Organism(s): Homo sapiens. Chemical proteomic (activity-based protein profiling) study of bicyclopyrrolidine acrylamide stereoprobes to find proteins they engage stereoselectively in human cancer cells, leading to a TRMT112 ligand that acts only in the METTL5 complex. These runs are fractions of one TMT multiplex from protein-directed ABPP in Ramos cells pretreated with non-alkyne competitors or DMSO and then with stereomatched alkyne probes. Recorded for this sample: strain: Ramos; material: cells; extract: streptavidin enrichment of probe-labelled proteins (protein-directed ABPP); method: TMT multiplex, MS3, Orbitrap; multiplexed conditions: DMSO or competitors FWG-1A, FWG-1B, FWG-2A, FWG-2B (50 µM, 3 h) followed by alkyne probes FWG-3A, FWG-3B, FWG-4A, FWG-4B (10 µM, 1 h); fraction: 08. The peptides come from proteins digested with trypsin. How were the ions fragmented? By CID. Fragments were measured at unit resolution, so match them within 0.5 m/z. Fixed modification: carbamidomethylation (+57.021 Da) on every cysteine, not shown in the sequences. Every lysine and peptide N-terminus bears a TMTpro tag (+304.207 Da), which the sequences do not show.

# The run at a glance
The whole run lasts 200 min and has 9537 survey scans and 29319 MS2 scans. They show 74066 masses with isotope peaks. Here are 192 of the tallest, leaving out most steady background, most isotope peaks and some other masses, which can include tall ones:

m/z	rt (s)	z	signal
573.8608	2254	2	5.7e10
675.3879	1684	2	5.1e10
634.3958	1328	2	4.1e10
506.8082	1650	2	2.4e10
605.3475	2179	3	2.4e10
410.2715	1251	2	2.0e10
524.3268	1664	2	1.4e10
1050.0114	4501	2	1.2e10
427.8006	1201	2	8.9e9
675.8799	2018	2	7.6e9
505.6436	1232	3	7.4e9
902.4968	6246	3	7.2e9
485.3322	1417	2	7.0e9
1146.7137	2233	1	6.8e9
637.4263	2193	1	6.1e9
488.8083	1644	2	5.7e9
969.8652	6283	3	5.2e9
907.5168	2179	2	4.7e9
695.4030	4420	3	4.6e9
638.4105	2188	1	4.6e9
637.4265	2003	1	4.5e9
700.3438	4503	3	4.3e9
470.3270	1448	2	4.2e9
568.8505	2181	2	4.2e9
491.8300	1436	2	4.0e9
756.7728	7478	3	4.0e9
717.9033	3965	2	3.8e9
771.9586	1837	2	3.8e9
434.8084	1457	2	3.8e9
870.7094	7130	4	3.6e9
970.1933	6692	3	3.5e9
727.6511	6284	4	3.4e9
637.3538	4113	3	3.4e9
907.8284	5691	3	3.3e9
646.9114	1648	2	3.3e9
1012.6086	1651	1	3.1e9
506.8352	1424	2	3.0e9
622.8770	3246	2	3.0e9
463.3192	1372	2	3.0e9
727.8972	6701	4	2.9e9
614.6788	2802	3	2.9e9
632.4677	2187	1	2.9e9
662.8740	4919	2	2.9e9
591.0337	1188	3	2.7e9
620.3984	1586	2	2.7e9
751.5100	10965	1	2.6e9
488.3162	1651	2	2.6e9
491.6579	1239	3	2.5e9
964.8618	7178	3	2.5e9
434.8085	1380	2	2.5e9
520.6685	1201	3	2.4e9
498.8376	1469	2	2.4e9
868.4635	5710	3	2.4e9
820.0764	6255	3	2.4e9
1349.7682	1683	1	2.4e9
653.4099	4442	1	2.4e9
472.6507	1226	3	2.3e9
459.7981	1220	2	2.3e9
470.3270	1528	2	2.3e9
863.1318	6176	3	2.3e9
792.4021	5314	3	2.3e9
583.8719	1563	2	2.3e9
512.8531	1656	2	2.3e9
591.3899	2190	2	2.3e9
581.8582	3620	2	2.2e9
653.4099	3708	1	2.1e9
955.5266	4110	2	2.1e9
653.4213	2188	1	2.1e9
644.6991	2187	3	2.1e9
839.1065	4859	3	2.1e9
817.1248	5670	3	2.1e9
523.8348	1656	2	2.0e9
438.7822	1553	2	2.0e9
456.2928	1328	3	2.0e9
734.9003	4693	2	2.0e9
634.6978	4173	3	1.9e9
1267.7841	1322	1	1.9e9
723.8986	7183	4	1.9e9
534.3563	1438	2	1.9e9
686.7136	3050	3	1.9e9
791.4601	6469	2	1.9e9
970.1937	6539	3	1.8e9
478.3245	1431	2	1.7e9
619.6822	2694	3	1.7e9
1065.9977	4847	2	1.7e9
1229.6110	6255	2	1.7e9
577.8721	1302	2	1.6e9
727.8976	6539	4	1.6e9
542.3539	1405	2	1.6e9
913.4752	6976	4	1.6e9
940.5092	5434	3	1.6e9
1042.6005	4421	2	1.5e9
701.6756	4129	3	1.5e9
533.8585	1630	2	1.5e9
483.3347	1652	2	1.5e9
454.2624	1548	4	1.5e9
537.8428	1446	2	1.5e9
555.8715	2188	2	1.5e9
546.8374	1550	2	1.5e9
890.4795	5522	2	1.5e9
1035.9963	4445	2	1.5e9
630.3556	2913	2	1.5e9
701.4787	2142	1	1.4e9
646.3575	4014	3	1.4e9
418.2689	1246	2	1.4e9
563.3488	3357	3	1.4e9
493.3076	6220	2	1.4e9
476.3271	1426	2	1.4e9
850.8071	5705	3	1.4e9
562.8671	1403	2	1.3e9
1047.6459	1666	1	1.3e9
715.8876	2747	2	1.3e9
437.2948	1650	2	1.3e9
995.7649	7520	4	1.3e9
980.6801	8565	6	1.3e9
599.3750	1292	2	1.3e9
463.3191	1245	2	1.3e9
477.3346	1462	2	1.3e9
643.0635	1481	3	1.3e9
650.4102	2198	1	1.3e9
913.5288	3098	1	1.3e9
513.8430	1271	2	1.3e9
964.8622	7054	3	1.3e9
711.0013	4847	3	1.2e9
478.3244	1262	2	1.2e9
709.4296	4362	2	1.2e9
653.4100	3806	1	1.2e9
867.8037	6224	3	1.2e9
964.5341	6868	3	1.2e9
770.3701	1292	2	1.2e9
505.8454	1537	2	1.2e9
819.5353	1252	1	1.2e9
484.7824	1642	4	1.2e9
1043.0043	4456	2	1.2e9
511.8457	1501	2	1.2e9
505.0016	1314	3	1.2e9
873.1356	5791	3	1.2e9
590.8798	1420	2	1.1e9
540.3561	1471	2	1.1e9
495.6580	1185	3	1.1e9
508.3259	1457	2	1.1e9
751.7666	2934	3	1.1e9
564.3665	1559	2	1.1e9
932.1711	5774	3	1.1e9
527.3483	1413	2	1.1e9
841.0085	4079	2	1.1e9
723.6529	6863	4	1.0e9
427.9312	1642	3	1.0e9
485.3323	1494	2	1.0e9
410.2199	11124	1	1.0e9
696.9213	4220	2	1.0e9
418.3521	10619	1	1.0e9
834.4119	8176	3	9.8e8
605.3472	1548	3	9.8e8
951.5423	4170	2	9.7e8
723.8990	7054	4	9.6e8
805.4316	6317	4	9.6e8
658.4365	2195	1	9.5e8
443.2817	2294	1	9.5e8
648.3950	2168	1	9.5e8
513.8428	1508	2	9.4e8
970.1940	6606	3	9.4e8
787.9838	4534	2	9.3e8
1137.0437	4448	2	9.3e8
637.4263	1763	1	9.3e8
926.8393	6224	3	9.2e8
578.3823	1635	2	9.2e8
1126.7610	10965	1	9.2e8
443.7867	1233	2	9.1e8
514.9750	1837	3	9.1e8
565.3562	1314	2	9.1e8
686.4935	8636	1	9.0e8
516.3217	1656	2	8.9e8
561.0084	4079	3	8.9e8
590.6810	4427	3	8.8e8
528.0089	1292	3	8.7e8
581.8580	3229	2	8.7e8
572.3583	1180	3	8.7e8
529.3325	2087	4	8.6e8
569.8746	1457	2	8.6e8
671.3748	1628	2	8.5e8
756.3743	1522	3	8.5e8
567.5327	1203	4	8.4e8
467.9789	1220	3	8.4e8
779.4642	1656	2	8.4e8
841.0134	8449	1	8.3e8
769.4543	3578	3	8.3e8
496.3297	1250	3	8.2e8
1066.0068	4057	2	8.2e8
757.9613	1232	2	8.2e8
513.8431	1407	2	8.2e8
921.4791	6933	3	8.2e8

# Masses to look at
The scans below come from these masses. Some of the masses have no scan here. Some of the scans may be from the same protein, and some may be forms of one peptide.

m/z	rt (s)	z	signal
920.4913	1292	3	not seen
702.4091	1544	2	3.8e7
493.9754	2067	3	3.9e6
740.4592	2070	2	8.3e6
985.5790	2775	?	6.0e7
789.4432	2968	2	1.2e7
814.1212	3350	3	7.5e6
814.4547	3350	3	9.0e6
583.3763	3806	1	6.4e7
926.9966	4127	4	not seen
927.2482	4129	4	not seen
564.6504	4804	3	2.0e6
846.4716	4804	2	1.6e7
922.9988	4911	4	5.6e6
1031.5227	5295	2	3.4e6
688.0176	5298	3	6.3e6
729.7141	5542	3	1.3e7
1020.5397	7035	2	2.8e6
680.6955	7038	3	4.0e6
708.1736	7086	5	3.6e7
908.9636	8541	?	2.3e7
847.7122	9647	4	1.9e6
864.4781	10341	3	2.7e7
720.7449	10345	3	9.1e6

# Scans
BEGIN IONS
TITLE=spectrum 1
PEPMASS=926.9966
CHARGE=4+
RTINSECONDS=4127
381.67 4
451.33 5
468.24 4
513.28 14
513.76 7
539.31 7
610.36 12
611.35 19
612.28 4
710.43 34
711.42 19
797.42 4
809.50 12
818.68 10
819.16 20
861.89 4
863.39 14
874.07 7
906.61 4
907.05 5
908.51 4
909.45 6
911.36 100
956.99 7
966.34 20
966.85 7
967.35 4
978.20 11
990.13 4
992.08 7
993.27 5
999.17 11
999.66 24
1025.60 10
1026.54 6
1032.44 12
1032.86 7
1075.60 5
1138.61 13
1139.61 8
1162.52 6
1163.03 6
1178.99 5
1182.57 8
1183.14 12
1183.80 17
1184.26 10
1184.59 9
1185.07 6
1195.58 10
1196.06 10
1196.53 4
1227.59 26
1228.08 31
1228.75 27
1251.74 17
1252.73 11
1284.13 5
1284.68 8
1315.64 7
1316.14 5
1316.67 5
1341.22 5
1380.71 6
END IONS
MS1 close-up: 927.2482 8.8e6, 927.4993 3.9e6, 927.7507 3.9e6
Putative peptide: YAATSQVLLPSKDVM[Oxidation]QGTDEHVVCK
Conf.: 0.99
Peak annotations: y1 (451.33) | b1 (468.24) | b7++ (513.28) | b2 (539.31) | b3 (610.36) | y2 (611.35) | y2 isotope (612.28) | y3 (710.43) | y4 (809.50) | y16+++ (819.16) | y12++ (861.89) | b6-H2O (908.51) | b6-NH3 (909.45) | b21+++ (966.34) | b13++ (992.08) | y21+++ or b22+++ (999.17) | b7 (1025.60) | b7 isotope (1026.54) | y6 (1075.60) | b8 (1138.61) | b8 isotope (1139.61) | y16++ (1228.08) | b9 (1251.74) | b9 isotope (1252.73) | y17++ (1284.13) | b19++ (1315.64)

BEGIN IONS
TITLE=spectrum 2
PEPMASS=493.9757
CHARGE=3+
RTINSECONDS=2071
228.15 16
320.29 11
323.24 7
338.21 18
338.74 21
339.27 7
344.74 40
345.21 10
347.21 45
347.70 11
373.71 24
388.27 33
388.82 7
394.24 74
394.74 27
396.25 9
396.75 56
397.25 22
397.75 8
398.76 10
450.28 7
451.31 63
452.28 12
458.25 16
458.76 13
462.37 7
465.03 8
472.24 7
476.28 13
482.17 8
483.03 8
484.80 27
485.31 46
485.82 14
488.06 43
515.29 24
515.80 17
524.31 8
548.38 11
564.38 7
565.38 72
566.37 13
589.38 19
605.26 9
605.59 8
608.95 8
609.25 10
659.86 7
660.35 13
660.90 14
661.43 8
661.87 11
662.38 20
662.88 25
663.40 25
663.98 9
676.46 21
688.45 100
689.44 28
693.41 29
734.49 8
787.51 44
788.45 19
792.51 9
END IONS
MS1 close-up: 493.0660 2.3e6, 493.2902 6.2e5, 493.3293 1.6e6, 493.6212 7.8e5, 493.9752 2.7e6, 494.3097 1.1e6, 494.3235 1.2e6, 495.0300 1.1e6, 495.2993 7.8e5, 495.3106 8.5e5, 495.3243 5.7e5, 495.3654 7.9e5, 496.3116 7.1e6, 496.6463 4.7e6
Putative peptide: GNLVVQNK
Conf.: 0.99
Peak annotations: b4++ (344.74) | y3++ (347.21) | b5++ (394.24) | y4++ (396.75) | y1 (451.31) | y1 isotope (452.28) | b2-H2O or b6++ (458.25) | b2 (476.28) | parent-H2O+++ (488.06) | b7++ (515.29) | y2-NH3 (548.38) | y2 (565.38) | y2 isotope (566.37) | b3 (589.38) | b4 (688.45) | b4 isotope (689.44) | y3 (693.41) | b5 (787.51) | b5 isotope (788.45) | y4 (792.51)

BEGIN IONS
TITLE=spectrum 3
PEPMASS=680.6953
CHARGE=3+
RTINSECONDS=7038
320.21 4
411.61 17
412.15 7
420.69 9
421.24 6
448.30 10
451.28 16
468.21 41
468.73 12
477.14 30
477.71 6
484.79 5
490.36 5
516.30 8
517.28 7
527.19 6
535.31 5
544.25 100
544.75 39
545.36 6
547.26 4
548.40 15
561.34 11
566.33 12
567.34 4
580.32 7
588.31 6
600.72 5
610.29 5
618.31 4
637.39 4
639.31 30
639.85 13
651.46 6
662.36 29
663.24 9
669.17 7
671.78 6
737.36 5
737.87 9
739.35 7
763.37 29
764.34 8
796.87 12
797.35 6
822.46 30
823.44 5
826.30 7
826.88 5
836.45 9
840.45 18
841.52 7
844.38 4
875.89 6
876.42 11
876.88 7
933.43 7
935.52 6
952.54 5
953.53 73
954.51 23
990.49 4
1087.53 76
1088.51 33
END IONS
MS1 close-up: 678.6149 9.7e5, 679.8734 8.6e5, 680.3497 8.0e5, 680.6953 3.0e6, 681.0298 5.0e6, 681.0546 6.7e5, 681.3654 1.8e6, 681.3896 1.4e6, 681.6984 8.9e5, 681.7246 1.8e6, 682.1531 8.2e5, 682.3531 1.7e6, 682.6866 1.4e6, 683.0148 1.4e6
Putative peptide: ASFETLPNISDLCLR
Conf.: 0.99
Peak annotations: b5++ (420.69) | y3 (448.30) | y9++ (544.25) | y4 (561.34) | b3 (610.29) | b9++ (639.31) | y11++ (651.46) | b4 (739.35) | y6 (763.37) | y6 isotope (764.34) | b12++ (796.87) | b5-H2O (822.46) | b5-H2O isotope (823.44) | b5 (840.45) | b5 isotope (841.52) | y7 (876.42) | b6-H2O (935.52) | b6 (953.53) | b6 isotope (954.51) | y8 (990.49) | y9 (1087.53) | y9 isotope (1088.51)

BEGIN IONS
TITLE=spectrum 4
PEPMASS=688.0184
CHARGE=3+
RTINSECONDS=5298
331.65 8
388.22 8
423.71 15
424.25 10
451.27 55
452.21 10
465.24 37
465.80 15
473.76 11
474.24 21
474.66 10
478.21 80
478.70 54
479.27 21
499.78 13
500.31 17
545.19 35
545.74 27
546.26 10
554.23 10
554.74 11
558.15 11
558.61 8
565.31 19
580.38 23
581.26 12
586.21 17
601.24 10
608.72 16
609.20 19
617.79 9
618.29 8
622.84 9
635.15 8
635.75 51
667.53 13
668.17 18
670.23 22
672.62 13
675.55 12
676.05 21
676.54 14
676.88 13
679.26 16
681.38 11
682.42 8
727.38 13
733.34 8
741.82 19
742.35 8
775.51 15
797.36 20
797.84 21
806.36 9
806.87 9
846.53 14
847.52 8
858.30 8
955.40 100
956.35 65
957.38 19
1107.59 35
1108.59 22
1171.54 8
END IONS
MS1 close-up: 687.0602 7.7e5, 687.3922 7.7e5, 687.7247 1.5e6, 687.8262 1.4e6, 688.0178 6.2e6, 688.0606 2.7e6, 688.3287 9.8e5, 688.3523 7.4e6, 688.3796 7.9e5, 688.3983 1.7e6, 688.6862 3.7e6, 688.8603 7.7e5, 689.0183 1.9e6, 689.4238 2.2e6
Putative peptide: FIPLATCPPCPEAER
Conf.: 0.99
Peak annotations: b4++ (388.22) | a1 (424.25) | y8++ (478.21) | b7-H2O++ (545.19) | b7++ (554.23) | y9++ (558.15) | b2 (565.31) | y5 (601.24) | y10++ (609.20) | b4 (775.51) | y14++ (806.36) | b5 (846.53) | b5 isotope (847.52) | y7 (858.30) | y8 (955.40) | y8 isotope (956.35) | b7 (1107.59) | b7 isotope (1108.59)

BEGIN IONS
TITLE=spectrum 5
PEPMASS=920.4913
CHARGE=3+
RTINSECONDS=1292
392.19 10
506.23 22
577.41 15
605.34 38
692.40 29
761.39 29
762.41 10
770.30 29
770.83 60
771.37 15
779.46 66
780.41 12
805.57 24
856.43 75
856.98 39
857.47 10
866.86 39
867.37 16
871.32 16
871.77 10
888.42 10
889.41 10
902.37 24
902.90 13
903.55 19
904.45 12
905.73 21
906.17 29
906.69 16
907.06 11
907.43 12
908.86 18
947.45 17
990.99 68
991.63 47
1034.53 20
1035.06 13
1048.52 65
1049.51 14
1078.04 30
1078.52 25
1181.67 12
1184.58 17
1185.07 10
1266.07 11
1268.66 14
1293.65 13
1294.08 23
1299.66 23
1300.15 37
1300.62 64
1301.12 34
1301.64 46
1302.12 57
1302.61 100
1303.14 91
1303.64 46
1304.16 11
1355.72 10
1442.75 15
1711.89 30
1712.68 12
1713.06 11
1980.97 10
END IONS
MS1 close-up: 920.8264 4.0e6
Putative peptide: SNVSSPATPTASSSSSTTPTRK
Conf.: 0.99
Peak annotations: b1 (392.19) | b2 (506.23) | a3 (577.41) | b3 (605.34) | b4 (692.40) | b5-H2O (761.39) | b5 (779.46) | b5 isotope (780.41) | y4 (805.57) | y14++ (856.43) | y15++ (907.43) | b7 (947.45) | y17++ (990.99) | y18++ (1034.53) | b8 (1048.52) | b8 isotope (1049.51) | y19++ (1078.04) | y8 (1181.67) | y21++ (1184.58) | y9 (1268.66) | b11-H2O (1299.66) | y10 (1355.72) | y11 (1442.75) | y14 (1711.89) | y17 (1980.97)

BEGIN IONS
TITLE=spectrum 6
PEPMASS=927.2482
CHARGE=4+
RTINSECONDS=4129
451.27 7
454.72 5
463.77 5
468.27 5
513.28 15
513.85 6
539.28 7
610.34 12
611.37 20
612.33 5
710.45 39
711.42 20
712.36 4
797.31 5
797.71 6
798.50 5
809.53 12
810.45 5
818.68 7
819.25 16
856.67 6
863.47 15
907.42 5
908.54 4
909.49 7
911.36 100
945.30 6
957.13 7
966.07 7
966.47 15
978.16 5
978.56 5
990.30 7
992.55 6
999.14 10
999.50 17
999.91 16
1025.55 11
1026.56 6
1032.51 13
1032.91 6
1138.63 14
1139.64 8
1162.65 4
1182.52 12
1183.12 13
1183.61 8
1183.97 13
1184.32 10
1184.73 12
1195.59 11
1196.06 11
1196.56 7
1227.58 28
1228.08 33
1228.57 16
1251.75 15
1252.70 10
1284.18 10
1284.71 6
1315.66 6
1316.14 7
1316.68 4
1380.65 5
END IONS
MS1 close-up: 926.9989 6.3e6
Putative peptide: YAATSQVLLPSKDVM[Oxidation]QGTDEHVVCK at M+1
Conf.: 0.98
Peak annotations: y1 (451.27) | b1 (468.27) | b7++ (513.28) | b2 (539.28) | b3 (610.34) | y2 (611.37) | y2 isotope (612.33) | y3 (710.45) | y4 (809.53) | y4 isotope (810.45) | b6-NH3 (909.49) | b21+++ (966.47) | y21+++ or b22+++ (999.14) | b7 (1025.55) | b7 isotope (1026.56) | b8 (1138.63) | b8 isotope (1139.64) | y16++ (1228.08) | b9 (1251.75) | b9 isotope (1252.70) | y17++ (1284.18) | b19++ (1315.66)

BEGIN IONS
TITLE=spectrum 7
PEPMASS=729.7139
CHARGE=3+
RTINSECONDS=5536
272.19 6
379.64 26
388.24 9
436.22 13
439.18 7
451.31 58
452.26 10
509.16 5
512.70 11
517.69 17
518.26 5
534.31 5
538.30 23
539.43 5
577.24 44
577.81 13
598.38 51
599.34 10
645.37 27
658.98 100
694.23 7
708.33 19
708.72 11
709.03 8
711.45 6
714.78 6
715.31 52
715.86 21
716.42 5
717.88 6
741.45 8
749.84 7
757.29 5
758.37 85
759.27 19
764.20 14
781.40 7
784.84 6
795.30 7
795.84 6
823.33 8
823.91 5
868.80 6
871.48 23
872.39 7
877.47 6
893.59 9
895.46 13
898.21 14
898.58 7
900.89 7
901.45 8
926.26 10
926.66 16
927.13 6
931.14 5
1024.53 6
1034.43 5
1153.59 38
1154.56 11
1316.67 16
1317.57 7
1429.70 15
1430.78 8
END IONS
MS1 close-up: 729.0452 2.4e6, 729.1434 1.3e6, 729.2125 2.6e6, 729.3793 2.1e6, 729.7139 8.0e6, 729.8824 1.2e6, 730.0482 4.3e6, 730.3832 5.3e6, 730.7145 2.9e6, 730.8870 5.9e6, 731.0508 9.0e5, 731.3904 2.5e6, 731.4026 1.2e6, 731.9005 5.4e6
Putative peptide: LQVSYEEYLCM[Oxidation]K
Conf.: 0.99
Peak annotations: y3++ (379.64) | y4++ (436.22) | y1 (451.31) | y1 isotope (452.26) | b6++ (512.70) | y5++ (517.69) | b7++ (577.24) | y2 (598.38) | y2 isotope (599.34) | b3 (645.37) | b8++ (658.98) | b9++ (715.31) | y3 (758.37) | y3 isotope (759.27) | b10++ (795.30) | y4 (871.48) | y4 isotope (872.39) | b5-H2O (877.47) | b5 (895.46) | b6 (1024.53) | y5 (1034.43) | b7 (1153.59) | b7 isotope (1154.56) | b8 (1316.67) | b8 isotope (1317.57) | b9 (1429.70) | b9 isotope (1430.78)

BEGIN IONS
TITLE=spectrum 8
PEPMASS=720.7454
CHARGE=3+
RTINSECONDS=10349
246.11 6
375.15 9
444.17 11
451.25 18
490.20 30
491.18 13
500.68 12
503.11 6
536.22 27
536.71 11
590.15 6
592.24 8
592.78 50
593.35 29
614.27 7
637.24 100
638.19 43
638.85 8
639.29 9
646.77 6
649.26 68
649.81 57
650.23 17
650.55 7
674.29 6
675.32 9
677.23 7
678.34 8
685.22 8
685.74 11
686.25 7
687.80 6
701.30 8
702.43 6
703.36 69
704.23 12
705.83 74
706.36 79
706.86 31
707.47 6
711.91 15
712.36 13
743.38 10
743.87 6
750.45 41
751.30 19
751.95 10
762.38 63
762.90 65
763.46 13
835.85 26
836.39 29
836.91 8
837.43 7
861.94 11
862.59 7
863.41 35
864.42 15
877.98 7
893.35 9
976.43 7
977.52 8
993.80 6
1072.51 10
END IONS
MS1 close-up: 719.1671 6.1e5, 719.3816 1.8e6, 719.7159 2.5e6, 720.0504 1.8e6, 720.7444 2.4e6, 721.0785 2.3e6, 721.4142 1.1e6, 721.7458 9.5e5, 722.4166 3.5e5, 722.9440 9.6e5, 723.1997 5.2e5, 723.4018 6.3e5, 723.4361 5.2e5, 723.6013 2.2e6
Putative peptide: QIEDPLAILILFDEAR
Conf.: 0.99
Peak annotations: y2 (246.11) | y3 (375.15) | y4 (490.20) | y4 isotope (491.18) | b8++ (592.78) | y5 (637.24) | y5 isotope (638.19) | b9++ (649.26) | b3 (675.32) | y12++ (685.74) | b10++ (706.36) | y13++ (743.38) | y6 (750.45) | y6 isotope (751.30) | b11++ (762.90) | b12++ (836.39) | y7 (863.41) | b13++ (893.35) | y8 (976.43) | b15++ (993.80)

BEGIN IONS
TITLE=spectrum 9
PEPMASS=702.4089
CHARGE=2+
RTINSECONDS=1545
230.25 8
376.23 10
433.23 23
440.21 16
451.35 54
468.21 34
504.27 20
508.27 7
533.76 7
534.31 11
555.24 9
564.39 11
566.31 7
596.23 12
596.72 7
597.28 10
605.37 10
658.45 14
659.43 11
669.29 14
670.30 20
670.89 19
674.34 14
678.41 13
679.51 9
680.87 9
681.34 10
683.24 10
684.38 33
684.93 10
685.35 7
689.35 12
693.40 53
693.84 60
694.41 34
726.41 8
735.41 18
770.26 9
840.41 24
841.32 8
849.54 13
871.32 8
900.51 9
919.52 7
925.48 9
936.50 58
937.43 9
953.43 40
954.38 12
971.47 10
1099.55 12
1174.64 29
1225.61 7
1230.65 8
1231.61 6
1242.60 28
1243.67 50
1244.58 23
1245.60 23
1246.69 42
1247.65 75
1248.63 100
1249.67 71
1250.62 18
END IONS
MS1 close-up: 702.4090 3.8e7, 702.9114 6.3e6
Putative peptide: YSNGNIK
Conf.: 0.99
Peak annotations: y1-H2O (433.23) | a1 (440.21) | y1 (451.35) | b1 (468.21) | b2 (555.24) | y2 (564.39) | b3 (669.29) | y3 (678.41) | parent-H2O++ (693.84) | b4 (726.41) | y4 (735.41) | b5 (840.41) | b5 isotope (841.32) | y5 (849.54) | y6-NH3 (919.52) | a6 (925.48) | y6 (936.50) | y6 isotope (937.43) | b6 (953.43) | b6 isotope (954.38)

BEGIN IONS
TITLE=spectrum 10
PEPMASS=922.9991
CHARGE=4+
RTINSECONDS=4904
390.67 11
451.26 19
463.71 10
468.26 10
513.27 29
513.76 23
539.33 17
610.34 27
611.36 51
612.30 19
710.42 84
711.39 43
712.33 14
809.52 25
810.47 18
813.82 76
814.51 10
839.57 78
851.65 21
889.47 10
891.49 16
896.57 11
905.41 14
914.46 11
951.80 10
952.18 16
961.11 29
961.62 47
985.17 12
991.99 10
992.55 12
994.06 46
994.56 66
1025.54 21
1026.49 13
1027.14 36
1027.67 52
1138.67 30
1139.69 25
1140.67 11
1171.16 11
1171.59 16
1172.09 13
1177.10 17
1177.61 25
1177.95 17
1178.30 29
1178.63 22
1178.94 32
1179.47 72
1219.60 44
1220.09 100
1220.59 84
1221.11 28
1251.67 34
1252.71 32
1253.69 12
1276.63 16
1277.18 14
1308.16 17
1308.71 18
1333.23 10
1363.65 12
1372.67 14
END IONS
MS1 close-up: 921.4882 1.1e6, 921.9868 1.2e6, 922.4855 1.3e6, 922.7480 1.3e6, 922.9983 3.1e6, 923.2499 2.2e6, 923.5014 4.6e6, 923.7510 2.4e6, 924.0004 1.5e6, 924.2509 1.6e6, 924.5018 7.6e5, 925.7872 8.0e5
Compared with scan 1, this peptide measures about 15.99 Da lighter. The peaks in common include scan 1's b7, b8, b9, b13++, y1, y2, y3 and y4. Shifted by that mass, divided by the ion's charge: that scan's b21+++ to 961.11, y16++ to 1220.09, y16+++ to 813.82.
Putative peptide: YAATSQVLLPSKDVMQGTDEHVVCK
Conf.: 0.99
Peak annotations: y1 (451.26) | b1 (468.26) | b2 (539.33) | b3 (610.34) | y2 (611.36) | y2 isotope (612.30) | y3 (710.42) | y4 (809.52) | y16+++ (813.82) | b21+++ (961.11) | b13++ (992.55) | b7 (1025.54) | b7 isotope (1026.49) | b23+++ or y22+++ (1027.14) | b8 (1138.67) | b8 isotope (1139.69) | y15++ or b16++ (1171.16) | y16++ (1220.09) | b9 (1251.67) | b9 isotope (1252.71)

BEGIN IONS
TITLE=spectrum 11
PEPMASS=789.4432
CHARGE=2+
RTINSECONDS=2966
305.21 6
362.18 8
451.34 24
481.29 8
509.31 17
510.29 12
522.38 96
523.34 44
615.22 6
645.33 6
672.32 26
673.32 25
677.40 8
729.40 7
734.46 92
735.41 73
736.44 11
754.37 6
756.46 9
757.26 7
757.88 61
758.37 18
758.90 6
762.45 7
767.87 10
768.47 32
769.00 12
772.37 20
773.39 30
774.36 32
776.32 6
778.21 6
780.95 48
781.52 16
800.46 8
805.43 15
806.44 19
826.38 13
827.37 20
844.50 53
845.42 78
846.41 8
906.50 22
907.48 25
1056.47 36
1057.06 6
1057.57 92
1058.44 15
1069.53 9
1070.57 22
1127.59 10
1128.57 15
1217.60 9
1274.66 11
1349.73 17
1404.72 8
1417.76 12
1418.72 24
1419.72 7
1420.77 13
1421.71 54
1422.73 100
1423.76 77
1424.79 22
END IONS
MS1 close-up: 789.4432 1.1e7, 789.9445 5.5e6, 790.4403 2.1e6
Putative peptide: GFYTAPDAK
Conf.: 0.99
Peak annotations: b1 (362.18) | y1 (451.34) | a2 (481.29) | b2 (509.31) | y2 (522.38) | y2 isotope (523.34) | b3 (672.32) | y4 (734.46) | b4 (773.39) | y5 (805.43) | b5-H2O (826.38) | b5 (844.50) | y6 (906.50) | b7 (1056.47) | y7 (1069.53) | b8 (1127.59)

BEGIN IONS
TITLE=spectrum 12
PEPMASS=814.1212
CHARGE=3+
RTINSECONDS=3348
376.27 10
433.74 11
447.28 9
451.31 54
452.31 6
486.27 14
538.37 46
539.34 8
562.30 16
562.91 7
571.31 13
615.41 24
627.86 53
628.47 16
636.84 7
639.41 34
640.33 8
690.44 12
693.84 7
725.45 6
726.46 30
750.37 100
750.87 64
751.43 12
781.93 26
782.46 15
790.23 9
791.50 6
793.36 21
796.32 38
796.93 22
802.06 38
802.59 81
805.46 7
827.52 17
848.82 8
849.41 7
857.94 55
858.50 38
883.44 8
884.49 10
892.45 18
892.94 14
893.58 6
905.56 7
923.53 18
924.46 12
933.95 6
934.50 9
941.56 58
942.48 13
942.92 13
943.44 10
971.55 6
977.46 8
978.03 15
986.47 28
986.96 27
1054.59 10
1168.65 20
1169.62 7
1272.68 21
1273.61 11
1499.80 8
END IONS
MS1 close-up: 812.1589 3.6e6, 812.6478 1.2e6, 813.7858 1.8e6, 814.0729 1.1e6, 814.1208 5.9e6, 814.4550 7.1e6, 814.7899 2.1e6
Putative peptide: AAPAPTASSTININTSTSK
Conf.: 0.99
Peak annotations: b1 (376.27) | b2 (447.28) | y1 (451.31) | y1 isotope (452.31) | b8++ (486.27) | y2 (538.37) | y2 isotope (539.34) | b10-H2O++ (571.31) | b4 (615.41) | b11-H2O++ (627.86) | b11++ (636.84) | y3 (639.41) | y3 isotope (640.33) | b12++ (693.84) | y4 (726.46) | b13++ (750.37) | y13-H2O++ (805.46) | y5 (827.52) | b15++ (857.94) | b7 (884.49) | b16-H2O++ (892.45) | y6-H2O (923.53) | y6 (941.56) | y6 isotope (942.48) | b17-H2O++ (942.92) | b8 (971.55) | b18-H2O++ (986.47) | y7 (1054.59) | y8 (1168.65) | y8 isotope (1169.62) | b11 (1272.68) | b11 isotope (1273.61) | b13 (1499.80)

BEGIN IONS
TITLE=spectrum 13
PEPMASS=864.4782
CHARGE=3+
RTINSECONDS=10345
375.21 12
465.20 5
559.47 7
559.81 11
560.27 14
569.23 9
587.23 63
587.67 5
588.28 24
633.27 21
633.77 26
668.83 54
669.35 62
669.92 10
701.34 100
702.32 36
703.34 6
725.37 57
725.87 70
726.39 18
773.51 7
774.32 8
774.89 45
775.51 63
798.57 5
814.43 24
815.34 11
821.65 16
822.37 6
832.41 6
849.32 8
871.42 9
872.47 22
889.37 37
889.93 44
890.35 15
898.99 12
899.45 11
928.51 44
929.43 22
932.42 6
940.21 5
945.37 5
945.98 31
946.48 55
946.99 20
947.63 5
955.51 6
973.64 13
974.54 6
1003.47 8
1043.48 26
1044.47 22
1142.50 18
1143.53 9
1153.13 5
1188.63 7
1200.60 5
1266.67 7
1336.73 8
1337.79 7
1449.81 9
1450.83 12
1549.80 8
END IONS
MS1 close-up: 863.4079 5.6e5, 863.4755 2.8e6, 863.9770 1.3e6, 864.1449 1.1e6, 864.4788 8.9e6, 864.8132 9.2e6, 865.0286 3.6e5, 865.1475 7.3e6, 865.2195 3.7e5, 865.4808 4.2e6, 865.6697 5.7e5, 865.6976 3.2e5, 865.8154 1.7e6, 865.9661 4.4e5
Putative peptide: LLLEVTYEAIVDGGINPDSLR
Conf.: 0.99
Peak annotations: y3 (375.21) | y5-H2O (569.23) | y5 (587.23) | b9++ (668.83) | y6 (701.34) | y6 isotope (702.32) | b10++ (725.87) | b4 (773.51) | b11++ (774.89) | y7 (814.43) | y7 isotope (815.34) | b12++ (832.41) | y8 (871.42) | b5 (872.47) | b14++ (889.93) | y9 (928.51) | y9 isotope (929.43) | b15++ (946.48) | b6-H2O (955.51) | b6 (973.64) | y10 (1043.48) | y10 isotope (1044.47) | y11 (1142.50) | y11 isotope (1143.53) | b9 (1336.73) | b9 isotope (1337.79) | b10 (1449.81)

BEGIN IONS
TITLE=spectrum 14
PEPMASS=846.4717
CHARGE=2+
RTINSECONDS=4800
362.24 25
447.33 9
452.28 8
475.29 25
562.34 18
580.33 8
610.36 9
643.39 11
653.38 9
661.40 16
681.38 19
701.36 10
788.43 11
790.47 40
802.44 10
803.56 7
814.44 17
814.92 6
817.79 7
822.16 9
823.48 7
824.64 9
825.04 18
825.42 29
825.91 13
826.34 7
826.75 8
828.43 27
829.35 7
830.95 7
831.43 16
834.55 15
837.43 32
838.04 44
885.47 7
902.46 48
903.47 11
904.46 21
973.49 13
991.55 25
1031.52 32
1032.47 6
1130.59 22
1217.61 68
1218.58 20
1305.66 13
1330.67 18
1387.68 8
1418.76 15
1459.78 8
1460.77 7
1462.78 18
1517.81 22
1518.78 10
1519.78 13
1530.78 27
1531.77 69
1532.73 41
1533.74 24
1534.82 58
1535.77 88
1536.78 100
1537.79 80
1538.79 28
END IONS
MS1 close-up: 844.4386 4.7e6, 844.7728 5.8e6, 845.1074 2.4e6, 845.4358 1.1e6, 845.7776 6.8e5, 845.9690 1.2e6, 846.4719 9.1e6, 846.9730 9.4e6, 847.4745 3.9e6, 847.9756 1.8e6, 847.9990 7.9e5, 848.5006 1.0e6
Putative peptide: GISVENSWQIVR
Conf.: 0.99
Peak annotations: b1 (362.24) | a2 (447.33) | b2 (475.29) | b3 (562.34) | b4-H2O (643.39) | b4 (661.40) | y5 (701.36) | y6 (788.43) | b5 (790.47) | parent-H2O++ (837.43) | y7-NH3 (885.47) | y7 (902.46) | y7 isotope (903.47) | b6 (904.46) | b7-H2O (973.49) | b7 (991.55) | y8 (1031.52) | y8 isotope (1032.47) | y9 (1130.59) | y10 (1217.61) | y10 isotope (1218.58) | b9 (1305.66) | y11 (1330.67) | b10 (1418.76) | b11 (1517.81) | b11 isotope (1518.78)

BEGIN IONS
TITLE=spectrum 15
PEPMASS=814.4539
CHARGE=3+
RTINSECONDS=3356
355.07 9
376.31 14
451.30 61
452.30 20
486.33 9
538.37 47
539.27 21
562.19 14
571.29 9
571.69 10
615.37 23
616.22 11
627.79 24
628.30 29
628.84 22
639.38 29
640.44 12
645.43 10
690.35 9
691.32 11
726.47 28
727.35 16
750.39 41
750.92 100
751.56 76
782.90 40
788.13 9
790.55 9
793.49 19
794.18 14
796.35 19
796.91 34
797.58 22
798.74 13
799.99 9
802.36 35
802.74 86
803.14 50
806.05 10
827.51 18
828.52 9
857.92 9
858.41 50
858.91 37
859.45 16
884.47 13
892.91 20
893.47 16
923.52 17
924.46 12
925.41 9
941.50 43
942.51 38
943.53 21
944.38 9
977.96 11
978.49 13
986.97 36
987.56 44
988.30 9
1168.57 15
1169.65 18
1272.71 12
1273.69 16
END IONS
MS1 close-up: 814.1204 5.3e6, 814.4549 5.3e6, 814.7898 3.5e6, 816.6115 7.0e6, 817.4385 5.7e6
Putative peptide: AAPAPTASSTININTSTSK at M+1
Conf.: 0.90
Peak annotations: b1 (376.31) | y1 (451.30) | y1 isotope (452.30) | y2 (538.37) | y2 isotope (539.27) | b10-H2O++ (571.29) | b4 (615.37) | b4 isotope (616.22) | b11-H2O++ (627.79) | y3 (639.38) | y3 isotope (640.44) | y4 (726.47) | y4 isotope (727.35) | b13++ (750.92) | y5 (827.51) | y5 isotope (828.52) | b15++ (858.41) | b7 (884.47) | y6-H2O (923.52) | y6 (941.50) | y8 (1168.57) | b11 (1272.71)

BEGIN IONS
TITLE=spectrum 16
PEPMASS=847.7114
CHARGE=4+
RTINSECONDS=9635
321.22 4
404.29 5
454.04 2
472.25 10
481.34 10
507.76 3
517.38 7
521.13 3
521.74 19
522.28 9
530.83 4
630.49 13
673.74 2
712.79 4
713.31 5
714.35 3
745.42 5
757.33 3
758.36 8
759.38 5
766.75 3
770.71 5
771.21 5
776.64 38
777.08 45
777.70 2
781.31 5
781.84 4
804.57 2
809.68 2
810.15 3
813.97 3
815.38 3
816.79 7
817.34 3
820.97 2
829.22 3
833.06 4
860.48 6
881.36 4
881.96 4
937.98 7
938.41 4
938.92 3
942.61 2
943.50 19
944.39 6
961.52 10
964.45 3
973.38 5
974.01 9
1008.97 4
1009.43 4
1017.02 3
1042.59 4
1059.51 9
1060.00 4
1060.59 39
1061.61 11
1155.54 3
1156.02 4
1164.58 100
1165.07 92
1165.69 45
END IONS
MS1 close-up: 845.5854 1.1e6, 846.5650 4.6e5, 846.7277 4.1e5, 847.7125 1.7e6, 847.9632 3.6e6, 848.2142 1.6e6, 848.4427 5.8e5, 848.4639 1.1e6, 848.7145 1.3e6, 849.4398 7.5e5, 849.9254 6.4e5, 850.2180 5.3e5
Putative peptide: VLLDDTVPLTAAIEASQSLQSHTEYIIR
Conf.: 0.99
Peak annotations: b1 (404.29) | b6++ (481.34) | b2 (517.38) | b3 or y10++ (630.49) | b4 (745.42) | y21+++ (777.08) | b5 (860.48) | y16++ (937.98) | b6-H2O (943.50) | b6-H2O isotope (944.39) | b6 (961.52) | y18++ (1008.97) | b7-H2O (1042.59) | y19++ (1059.51) | b7 (1060.59) | b7 isotope (1061.61) | y21++ (1164.58)

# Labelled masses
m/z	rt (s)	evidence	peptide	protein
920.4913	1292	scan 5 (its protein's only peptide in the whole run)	SNVSSPATPTASSSSSTTPTRK	TP53BP1 (rests on one peptide)
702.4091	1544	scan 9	YSNGNIK	NR3C1
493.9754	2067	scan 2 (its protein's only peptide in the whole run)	GNLVVQNK	TIMELESS (rests on one peptide)
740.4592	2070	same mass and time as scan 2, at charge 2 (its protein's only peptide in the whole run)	GNLVVQNK	TIMELESS (rests on one peptide)
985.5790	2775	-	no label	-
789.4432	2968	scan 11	GFYTAPDAK	KRIT1
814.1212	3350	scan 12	AAPAPTASSTININTSTSK	CACUL1
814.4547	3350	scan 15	AAPAPTASSTININTSTSK at M+1	CACUL1
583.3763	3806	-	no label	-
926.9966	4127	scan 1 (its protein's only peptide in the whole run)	YAATSQVLLPSKDVM[Oxidation]QGTDEHVVCK	IGHM (rests on one peptide)
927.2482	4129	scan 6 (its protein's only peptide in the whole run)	YAATSQVLLPSKDVM[Oxidation]QGTDEHVVCK at M+1	IGHM (rests on one peptide)
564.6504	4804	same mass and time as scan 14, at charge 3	GISVENSWQIVR	PXK
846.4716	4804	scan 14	GISVENSWQIVR	PXK
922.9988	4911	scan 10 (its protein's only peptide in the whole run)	YAATSQVLLPSKDVMQGTDEHVVCK	IGHM (rests on one peptide)
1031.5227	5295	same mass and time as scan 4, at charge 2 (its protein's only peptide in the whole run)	FIPLATCPPCPEAER	SNX19 (rests on one peptide)
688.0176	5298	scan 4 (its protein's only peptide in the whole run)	FIPLATCPPCPEAER	SNX19 (rests on one peptide)
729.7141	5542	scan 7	LQVSYEEYLCM[Oxidation]K	NR3C1
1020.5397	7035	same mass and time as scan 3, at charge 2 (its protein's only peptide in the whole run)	ASFETLPNISDLCLR	MTFR1L (rests on one peptide)
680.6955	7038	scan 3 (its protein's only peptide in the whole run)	ASFETLPNISDLCLR	MTFR1L (rests on one peptide)
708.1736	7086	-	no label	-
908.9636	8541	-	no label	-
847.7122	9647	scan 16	VLLDDTVPLTAAIEASQSLQSHTEYIIR	PXK
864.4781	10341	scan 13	LLLEVTYEAIVDGGINPDSLR	FASN
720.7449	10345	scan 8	QIEDPLAILILFDEAR	KRIT1

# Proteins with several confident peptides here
- Scans 7 and 9: 2 peptides of Glucocorticoid receptor (NR3C1, P04150). These scans cover residues 656-667 and 764-770 of its 777 residues.
- Scans 8 and 11: 2 peptides of Krev interaction trapped protein 1 (KRIT1, O00522). These scans cover residues 521-536 and 542-550 of its 736 residues.
- Scans 14 and 16: 2 peptides of PX domain-containing protein kinase-like protein (PXK, Q7Z7A4). These scans cover residues 12-39 and 43-54 of its 578 residues.